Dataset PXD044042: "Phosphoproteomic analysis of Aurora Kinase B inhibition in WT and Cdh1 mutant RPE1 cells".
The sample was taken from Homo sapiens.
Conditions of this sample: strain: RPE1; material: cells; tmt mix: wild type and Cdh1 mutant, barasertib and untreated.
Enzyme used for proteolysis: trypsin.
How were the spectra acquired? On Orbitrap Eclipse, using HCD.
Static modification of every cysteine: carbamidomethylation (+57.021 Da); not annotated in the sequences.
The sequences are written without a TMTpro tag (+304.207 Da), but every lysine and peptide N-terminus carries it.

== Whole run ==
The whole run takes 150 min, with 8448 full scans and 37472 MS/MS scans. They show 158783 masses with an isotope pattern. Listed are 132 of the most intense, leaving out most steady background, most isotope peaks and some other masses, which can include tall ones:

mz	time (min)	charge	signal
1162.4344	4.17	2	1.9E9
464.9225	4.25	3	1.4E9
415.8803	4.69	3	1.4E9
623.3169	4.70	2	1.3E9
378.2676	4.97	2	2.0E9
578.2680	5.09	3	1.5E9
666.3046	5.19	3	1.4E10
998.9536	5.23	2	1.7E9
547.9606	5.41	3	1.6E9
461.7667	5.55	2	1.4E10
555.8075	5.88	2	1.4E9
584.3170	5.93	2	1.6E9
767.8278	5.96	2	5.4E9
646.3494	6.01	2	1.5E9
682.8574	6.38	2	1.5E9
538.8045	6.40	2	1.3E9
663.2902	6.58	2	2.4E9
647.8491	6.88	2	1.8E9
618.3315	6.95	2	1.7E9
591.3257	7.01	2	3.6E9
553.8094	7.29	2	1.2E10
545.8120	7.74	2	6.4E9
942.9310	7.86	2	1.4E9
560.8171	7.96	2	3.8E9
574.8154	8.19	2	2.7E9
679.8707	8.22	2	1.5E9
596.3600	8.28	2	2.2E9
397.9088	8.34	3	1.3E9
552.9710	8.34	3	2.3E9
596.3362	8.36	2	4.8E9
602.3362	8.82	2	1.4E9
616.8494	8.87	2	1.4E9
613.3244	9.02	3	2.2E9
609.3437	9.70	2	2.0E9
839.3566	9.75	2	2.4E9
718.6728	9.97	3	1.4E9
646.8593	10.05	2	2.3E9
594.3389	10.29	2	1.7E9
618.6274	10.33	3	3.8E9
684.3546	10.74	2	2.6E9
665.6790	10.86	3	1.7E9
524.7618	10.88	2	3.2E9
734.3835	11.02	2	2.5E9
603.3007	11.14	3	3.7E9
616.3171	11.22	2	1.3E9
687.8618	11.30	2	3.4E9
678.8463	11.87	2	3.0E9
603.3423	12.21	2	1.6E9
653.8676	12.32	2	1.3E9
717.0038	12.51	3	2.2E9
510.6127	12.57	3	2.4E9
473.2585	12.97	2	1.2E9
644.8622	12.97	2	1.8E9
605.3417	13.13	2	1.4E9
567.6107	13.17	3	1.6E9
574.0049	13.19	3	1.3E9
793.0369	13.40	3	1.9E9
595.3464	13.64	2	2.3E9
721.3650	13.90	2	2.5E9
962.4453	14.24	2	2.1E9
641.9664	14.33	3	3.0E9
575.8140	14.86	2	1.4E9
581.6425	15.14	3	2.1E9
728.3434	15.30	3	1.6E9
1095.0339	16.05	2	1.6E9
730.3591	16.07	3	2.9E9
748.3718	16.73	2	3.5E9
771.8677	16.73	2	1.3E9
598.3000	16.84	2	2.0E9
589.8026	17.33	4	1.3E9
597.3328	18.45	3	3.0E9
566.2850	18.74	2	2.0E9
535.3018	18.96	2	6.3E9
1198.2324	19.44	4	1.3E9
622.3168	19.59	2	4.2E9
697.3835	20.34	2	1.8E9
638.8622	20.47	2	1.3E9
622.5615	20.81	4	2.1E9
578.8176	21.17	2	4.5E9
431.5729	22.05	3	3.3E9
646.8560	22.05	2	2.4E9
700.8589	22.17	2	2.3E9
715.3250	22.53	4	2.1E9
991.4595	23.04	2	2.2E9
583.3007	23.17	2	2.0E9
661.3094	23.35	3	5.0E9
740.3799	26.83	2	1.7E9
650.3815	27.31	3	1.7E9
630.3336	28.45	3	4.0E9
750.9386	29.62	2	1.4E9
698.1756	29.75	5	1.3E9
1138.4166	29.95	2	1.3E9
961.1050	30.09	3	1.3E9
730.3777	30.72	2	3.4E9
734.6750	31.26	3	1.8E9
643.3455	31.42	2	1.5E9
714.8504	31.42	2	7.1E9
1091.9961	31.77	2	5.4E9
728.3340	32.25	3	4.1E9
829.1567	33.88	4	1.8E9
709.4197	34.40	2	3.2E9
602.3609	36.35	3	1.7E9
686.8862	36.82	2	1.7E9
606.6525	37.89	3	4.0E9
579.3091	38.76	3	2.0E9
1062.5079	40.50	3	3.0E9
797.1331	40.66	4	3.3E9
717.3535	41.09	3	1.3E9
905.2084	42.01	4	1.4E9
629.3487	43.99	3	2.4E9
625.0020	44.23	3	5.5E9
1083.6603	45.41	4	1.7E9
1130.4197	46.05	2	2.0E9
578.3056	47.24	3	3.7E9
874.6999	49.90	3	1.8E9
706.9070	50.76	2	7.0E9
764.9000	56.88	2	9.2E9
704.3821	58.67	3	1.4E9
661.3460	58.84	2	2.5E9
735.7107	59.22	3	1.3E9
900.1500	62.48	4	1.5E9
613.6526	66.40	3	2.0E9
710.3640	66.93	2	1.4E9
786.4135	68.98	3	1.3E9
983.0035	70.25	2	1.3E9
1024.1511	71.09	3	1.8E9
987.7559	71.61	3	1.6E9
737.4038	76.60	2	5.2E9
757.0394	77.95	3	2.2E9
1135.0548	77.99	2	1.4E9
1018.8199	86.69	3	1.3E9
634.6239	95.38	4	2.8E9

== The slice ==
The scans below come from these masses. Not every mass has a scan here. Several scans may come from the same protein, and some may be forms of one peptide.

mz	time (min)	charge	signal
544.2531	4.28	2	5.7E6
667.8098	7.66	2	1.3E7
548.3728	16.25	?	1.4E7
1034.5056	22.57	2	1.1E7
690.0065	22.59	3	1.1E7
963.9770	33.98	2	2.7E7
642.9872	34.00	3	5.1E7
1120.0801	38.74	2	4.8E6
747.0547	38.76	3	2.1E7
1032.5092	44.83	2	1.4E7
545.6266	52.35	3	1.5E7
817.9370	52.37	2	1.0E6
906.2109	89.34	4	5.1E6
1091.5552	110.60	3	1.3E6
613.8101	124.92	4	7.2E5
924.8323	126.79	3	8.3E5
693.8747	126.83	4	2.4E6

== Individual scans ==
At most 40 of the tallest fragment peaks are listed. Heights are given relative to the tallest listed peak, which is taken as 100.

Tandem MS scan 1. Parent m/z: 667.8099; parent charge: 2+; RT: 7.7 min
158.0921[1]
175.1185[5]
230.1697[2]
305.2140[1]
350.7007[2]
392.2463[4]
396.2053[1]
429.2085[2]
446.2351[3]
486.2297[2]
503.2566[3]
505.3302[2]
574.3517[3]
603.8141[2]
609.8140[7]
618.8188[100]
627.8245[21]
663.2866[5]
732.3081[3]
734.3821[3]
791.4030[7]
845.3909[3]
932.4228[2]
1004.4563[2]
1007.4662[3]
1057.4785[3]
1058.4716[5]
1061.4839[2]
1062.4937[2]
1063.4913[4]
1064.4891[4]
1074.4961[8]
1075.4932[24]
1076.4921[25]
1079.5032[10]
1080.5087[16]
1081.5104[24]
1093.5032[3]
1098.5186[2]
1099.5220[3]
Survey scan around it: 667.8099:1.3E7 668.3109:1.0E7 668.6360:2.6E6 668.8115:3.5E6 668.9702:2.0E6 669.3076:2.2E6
Top hit: SIS[Phospho]CGPSSR
Conf.: 0.99
Other possibilities: none
Protein: Isoform 2 of Myomegalin (PDE4DIP, Q5VU43-2) (or a close relative)
Annotation: 175.12 y1; 446.24 y4; 503.26 y5; 663.29 y6; 392.25 b1; 505.33 b2; 158.09 y1-NH3; 429.21 y4-NH3; 486.23 y5-NH3; 732.31 y7-H3PO4; 845.39 y8-H3PO4; 574.35 b3-H3PO4; 734.38 b4-H3PO4; 791.40 b5-H3PO4; 618.82 precursor-H3PO4 2+; 305.21 tag ion

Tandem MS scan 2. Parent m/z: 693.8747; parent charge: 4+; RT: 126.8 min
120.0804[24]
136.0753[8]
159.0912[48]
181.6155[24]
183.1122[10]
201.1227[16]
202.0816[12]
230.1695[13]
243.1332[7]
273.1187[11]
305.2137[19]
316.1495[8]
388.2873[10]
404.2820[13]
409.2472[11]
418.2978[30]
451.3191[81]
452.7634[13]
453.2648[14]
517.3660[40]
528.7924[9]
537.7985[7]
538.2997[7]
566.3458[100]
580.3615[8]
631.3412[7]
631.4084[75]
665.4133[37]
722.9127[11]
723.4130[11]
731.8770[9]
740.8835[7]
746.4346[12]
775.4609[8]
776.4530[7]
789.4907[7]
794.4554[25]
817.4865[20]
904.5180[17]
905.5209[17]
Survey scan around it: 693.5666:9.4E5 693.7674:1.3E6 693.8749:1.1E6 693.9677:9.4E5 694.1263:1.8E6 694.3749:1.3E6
Top hit: LVNWSCTLNSAISDIEVDK
Conf.: 0.99
Other possibilities: none
Protein: Valine--tRNA ligase (VARS1, P26640)
Annotation: 451.32 y1; 566.35 y2; 665.41 y3; 794.46 y4; 418.30 b1; 517.37 b2; 631.41 b3; 817.49 b4; 904.52 b5; 776.45 y4-H2O; 789.49 a4; 183.11 int. IS-H2O; 201.12 int. IS; 202.08 int. NS; 243.13 int. IE; 273.12 int. NSA; 316.15 int. ISD; 159.09 Imm-W; 305.21 tag ion; 905.52 b5 isotope

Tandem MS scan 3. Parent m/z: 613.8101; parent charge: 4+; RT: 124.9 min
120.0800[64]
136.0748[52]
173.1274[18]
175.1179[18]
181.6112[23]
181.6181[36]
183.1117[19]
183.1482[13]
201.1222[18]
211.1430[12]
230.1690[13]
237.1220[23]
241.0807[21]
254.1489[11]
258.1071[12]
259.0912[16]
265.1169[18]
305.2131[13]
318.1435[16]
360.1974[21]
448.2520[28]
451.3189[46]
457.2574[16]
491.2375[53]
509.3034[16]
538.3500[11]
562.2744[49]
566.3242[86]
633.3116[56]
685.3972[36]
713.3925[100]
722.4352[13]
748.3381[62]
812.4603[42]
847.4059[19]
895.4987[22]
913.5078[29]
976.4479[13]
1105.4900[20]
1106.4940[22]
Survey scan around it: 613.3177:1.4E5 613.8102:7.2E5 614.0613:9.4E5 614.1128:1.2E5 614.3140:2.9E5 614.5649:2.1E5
Top hit: GFGFVTYATVEEVDAAMNAR
Conf.: 0.99
Other possibilities: none
Protein: Heterogeneous nuclear ribonucleoprotein A1 (HNRNPA1, P09651) (or a close relative)
Annotation: 175.12 y1; 360.20 y3; 491.24 y4; 562.27 y5; 633.31 y6; 748.34 y7; 847.41 y8; 976.45 y9; 1105.49 y10; 509.30 b2; 566.32 b3; 713.39 b4; 812.46 b5; 913.51 b6; 895.50 b6-H2O; 685.40 a4; 173.13 int. VT-CO; 183.11 int. VT-H2O; 201.12 int. VT; 237.12 int. TY-CO; 241.08 int. EE-H2O; 258.11 int. DAA; 259.09 int. EE; 265.12 int. TY; 120.08 Imm-F; 136.07 Imm-Y; 305.21 tag ion; 1106.49 y10 isotope

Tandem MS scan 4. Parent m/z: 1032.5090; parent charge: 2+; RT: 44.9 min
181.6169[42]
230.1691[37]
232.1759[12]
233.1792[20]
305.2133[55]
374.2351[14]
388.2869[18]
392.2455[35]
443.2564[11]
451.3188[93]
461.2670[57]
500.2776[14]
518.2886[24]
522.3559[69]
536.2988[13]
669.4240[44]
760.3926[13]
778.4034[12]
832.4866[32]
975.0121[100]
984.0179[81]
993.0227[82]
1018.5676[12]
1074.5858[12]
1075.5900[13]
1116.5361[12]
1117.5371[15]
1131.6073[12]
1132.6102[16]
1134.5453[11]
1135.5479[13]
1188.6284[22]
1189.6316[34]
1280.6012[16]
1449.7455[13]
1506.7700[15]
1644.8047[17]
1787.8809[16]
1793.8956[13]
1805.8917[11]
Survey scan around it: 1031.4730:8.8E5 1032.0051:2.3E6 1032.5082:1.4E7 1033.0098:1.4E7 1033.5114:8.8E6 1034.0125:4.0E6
Top hit: SS[Phospho]GPYGGGGQYFAK
Conf.: 0.80
Other possibilities: S[Phospho]SGPYGGGGQYFAK (confidence 0.20)
The site of the modification is ambiguous.
Protein: Heterogeneous nuclear ribonucleoprotein A1 (HNRNPA1, P09651) (or a close relative)
Annotation, assuming the first: 451.32 y1; 522.36 y2; 669.42 y3; 832.49 y4; 1074.59 y7; 1131.61 y8; 1188.63 y9; 392.25 b1; 461.27 b2-H3PO4; 518.29 b3-H3PO4; 778.40 b5-H3PO4; 1134.55 b10-H3PO4; 305.21 tag ion; 1075.59 y7 isotope; 1132.61 y8 isotope; 1135.55 b10-H3PO4 isotope

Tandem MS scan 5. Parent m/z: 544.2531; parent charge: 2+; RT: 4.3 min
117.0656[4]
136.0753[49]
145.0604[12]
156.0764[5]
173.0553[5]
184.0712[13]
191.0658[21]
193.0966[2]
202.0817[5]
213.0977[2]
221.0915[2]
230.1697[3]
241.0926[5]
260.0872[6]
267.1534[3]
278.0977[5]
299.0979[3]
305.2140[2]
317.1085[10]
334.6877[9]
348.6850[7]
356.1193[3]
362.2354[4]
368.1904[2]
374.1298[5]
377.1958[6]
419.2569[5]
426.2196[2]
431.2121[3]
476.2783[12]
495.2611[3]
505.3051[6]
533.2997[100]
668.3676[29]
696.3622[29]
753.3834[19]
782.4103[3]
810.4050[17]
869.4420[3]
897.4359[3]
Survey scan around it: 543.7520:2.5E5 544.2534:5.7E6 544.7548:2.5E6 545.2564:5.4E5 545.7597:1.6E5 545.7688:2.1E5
Top hit: GGGGYGGSGD
Conf.: 0.99
Other possibilities: none
Protein: Heterogeneous nuclear ribonucleoprotein A1 (HNRNPA1, P09651) (or a close relative)
Annotation: 191.07 y2; 278.10 y3; 362.24 b1; 419.26 b2; 476.28 b3; 533.30 b4; 696.36 b5; 753.38 b6; 810.41 b7; 897.44 b8; 173.06 y2-H2O; 260.09 y3-H2O; 317.11 y4-H2O; 374.13 y5-H2O; 505.31 a4; 668.37 a5; 782.41 a7; 869.44 a8; 117.07 int. GS-CO; 145.06 int. GS; 184.07 int. GGS-H2O; 193.10 int. GY-CO; 202.08 int. GGS; 221.09 int. GY; 136.08 Imm-Y; 305.21 tag ion

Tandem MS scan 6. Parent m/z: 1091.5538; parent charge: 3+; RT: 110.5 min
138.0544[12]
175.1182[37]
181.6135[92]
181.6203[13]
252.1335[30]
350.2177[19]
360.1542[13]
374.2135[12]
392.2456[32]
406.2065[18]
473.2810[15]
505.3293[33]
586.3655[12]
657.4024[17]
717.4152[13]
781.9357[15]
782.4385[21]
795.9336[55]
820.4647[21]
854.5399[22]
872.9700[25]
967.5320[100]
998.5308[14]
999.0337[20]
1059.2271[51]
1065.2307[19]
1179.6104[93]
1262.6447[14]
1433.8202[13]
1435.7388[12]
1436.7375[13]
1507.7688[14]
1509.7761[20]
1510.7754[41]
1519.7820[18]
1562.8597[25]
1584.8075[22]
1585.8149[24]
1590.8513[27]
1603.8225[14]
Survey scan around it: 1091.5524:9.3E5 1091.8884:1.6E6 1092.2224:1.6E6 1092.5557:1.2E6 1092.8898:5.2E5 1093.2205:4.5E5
Top hit: SLPIRPCYGLEPGPAT[Phospho]PDFYALVAQR
Conf.: 0.99
Other possibilities: none
Protein: Bcl-2-like protein 12 (BCL2L12, Q9HB09)
Annotation: 175.12 y1; 374.21 y3; 473.28 y4; 586.37 y5; 657.40 y6; 820.46 y7; 967.53 y8; 1179.61 y10; 392.25 b1; 505.33 b2; 1590.85 b11; 795.93 b11 2+; 872.97 b13 2+; 1262.64 y11-H3PO4; 1584.81 y15-H3PO4; 854.54 b5-NH3; 998.53 b16-H3PO4 2+; 1436.74 b24-H3PO4 2+; 1562.86 a11; 252.13 int. PGP; 360.15 int. PDF; 999.03 b16-H3PO4 2+ isotope; 1585.81 y15-H3PO4 isotope

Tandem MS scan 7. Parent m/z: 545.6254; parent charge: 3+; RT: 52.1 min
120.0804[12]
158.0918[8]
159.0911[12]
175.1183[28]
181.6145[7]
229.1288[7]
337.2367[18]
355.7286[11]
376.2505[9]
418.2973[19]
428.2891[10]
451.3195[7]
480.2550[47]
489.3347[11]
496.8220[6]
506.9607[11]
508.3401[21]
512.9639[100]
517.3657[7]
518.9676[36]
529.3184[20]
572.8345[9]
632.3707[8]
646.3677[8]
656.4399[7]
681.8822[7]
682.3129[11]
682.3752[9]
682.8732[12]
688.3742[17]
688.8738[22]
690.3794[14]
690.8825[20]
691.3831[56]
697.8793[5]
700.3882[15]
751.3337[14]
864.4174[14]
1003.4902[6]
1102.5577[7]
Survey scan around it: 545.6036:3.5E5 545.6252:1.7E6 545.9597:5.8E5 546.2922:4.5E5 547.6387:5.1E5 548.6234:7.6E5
Top hit: LVRLS[Phospho]SDSFAR
Conf.: 0.98
Other possibilities: none
Protein: Bcl-2-like protein 12 (BCL2L12, Q9HB09)
Annotation: 175.12 y1; 480.26 y4; 682.31 y6; 418.30 b1; 517.37 b2; 337.24 b3 2+; 158.09 y1-NH3; 229.13 y2-NH3; 751.33 y7-H3PO4; 864.42 y8-H3PO4; 656.44 b3-NH3; 428.29 b5-H3PO4 2+; 529.32 b7-H3PO4 2+; 572.83 b8-H3PO4 2+; 646.37 b9-H3PO4 2+; 681.88 b10-H3PO4 2+; 512.96 precursor-H3PO4 3+; 120.08 Imm-F

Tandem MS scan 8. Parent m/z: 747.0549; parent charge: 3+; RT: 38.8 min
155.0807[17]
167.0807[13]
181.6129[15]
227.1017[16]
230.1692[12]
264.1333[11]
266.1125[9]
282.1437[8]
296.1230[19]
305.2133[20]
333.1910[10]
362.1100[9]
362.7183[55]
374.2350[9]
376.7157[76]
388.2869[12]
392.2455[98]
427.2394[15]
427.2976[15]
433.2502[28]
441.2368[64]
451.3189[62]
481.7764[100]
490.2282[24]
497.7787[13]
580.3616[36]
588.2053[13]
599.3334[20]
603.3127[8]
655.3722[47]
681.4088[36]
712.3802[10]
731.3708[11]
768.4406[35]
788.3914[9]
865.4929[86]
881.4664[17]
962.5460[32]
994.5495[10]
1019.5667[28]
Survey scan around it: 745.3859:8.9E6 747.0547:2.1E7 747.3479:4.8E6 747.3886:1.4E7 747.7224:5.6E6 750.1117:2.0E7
Top hit: SPPS[Phospho]PELQGPPSTEK
Conf.: 0.98
Other possibilities: none
Protein: Bcl-2-like protein 12 (BCL2L12, Q9HB09)
Annotation: 451.32 y1; 580.36 y2; 681.41 y3; 768.44 y4; 865.49 y5; 433.25 y5 2+; 962.55 y6; 481.78 y6 2+; 1019.57 y7; 392.25 b1; 655.37 b4-H3PO4; 881.47 b6-H3PO4; 994.55 b7-H3PO4; 155.08 int. GP; 227.10 int. PE; 264.13 int. PPS-H2O; 282.14 int. PPS; 362.11 int. PPS[Phospho]; 588.21 int. PPS[Phospho]PE; 305.21 tag ion

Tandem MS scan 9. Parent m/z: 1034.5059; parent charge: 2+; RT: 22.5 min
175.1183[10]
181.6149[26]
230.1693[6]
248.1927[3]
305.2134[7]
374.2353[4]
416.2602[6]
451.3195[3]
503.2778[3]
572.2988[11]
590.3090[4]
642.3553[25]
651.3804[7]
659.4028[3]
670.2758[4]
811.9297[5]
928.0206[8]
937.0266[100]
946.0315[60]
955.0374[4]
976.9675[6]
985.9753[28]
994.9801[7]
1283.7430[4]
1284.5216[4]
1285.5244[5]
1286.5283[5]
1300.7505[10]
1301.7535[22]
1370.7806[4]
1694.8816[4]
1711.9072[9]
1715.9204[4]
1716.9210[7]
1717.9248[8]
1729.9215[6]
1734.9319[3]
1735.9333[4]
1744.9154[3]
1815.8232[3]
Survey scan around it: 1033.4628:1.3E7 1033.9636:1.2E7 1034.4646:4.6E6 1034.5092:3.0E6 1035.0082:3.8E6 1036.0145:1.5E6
Top hit: S[Phospho]ES[Phospho]PKEPEQLR
Conf.: 0.90
Other possibilities: none
Protein: Heterogeneous nuclear ribonucleoprotein A1 (HNRNPA1, P09651) (or a close relative)
Annotation: 175.12 y1; 416.26 y3; 642.36 y5; 1300.75 y8; 1283.74 y8-NH3; 503.28 b2-H3PO4; 670.28 b3-H3PO4; 305.21 tag ion

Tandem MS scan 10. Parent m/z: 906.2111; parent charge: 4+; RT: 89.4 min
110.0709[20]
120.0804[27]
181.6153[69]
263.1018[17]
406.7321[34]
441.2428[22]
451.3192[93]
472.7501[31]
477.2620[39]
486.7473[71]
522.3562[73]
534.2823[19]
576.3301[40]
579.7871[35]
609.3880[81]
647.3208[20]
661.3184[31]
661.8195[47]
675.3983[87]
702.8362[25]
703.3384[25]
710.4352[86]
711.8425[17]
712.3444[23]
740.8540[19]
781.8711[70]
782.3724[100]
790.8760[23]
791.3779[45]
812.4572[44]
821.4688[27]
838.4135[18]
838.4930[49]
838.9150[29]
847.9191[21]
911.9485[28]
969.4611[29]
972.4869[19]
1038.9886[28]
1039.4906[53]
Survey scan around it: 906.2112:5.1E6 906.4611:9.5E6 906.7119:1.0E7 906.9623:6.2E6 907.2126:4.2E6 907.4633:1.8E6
Top hit: GDVVHCWYTGTLQDGTVFDTNIQTSAK
Conf.: 0.99
Other possibilities: none
Protein: Peptidyl-prolyl cis-trans isomerase FKBP3 (FKBP3, Q00688)
Annotation: 451.32 y1; 522.36 y2; 609.39 y3; 710.44 y4; 838.49 y5; 477.26 b2; 576.33 b3; 675.40 b4; 812.46 b5; 406.73 b5 2+; 972.49 b6; 486.75 b6 2+; 579.79 b7 2+; 661.32 b8 2+; 711.84 b9 2+; 790.88 b11 2+; 821.47 y5-NH3; 702.84 b9-H2O 2+; 781.87 b11-H2O 2+; 838.41 b12-H2O 2+; 1038.99 b16-H2O 2+; 1039.49 b16-NH3 2+; 263.10 int. FD; 110.07 Imm-H; 120.08 Imm-F; 661.82 b8 2+ isotope; 703.34 b9-H2O 2+ isotope; 712.34 b9 2+ isotope; 782.37 b11-H2O 2+ isotope; 838.92 b12-H2O 2+ isotope

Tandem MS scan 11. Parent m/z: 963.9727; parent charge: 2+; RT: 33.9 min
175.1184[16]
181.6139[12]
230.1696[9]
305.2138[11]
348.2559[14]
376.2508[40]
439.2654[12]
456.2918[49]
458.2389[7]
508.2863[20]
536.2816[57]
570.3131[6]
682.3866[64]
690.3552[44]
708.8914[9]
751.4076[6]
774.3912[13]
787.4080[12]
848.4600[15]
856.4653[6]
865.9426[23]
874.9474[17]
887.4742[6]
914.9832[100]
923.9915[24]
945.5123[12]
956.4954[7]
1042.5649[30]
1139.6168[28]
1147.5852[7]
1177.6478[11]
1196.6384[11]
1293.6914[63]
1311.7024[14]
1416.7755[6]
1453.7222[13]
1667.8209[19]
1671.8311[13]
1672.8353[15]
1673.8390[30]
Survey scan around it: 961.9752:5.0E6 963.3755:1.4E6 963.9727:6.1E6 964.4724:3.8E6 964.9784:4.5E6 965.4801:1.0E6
Top hit: ACPGPPPPS[Phospho]PEPLAR
Conf.: 0.90
Other possibilities: none
Protein: Bcl-2-like protein 12 (BCL2L12, Q9HB09)
Annotation: 175.12 y1; 456.29 y4; 682.39 y6; 376.25 b1; 536.28 b2; 690.36 b4; 787.41 b5; 439.27 y4-NH3; 751.41 y7-H3PO4; 848.46 y8-H3PO4; 945.51 y9-H3PO4; 1042.56 y10-H3PO4; 1139.62 y11-H3PO4; 570.31 y11-H3PO4 2+; 1196.64 y12-H3PO4; 1293.69 y13-H3PO4; 1453.72 y14-H3PO4; 1147.59 b9-H3PO4; 348.26 a1; 508.29 a2; 914.98 precursor-H3PO4 2+; 305.21 tag ion

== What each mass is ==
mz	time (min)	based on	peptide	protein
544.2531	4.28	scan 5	GGGGYGGSGD	HNRNPA1 (or a close relative)
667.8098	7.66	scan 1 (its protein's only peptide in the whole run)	SIS[Phospho]CGPSSR	PDE4DIP (or a close relative) (rests on one peptide)
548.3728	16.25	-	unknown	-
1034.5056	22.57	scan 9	S[Phospho]ES[Phospho]PKEPEQLR	HNRNPA1 (or a close relative)
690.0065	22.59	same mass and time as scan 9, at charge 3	S[Phospho]ES[Phospho]PKEPEQLR	HNRNPA1 (or a close relative)
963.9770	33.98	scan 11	ACPGPPPPS[Phospho]PEPLAR	BCL2L12
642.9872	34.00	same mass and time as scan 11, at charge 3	ACPGPPPPS[Phospho]PEPLAR	BCL2L12
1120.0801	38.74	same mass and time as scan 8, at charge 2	SPPS[Phospho]PELQGPPSTEK	BCL2L12
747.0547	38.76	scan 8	SPPS[Phospho]PELQGPPSTEK	BCL2L12
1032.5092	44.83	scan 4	SS[Phospho]GPYGGGGQYFAK (site uncertain)	HNRNPA1 (or a close relative)
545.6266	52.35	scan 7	LVRLS[Phospho]SDSFAR	BCL2L12
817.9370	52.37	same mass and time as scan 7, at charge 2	LVRLS[Phospho]SDSFAR	BCL2L12
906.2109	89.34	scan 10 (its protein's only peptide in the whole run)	GDVVHCWYTGTLQDGTVFDTNIQTSAK	FKBP3 (rests on one peptide)
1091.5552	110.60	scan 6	SLPIRPCYGLEPGPAT[Phospho]PDFYALVAQR	BCL2L12
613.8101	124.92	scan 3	GFGFVTYATVEEVDAAMNAR	HNRNPA1 (or a close relative)
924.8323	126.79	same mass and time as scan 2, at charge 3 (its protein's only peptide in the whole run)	LVNWSCTLNSAISDIEVDK	VARS1 (rests on one peptide)
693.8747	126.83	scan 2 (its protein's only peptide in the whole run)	LVNWSCTLNSAISDIEVDK	VARS1 (rests on one peptide)

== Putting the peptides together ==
- Scans 3, 4, 5 and 9: 4 peptides of Heterogeneous nuclear ribonucleoprotein A1 (HNRNPA1, P09651). These scans cover residues 4-14, 56-75, 233-242 and 337-350 of its 372 residues. Each could also come from a close relative.
- Scans 6, 7, 8 and 11: 4 peptides of Bcl-2-like protein 12 (BCL2L12, Q9HB09). These scans cover residues 72-97, 108-122, 154-164 and 181-195 of its 250 residues.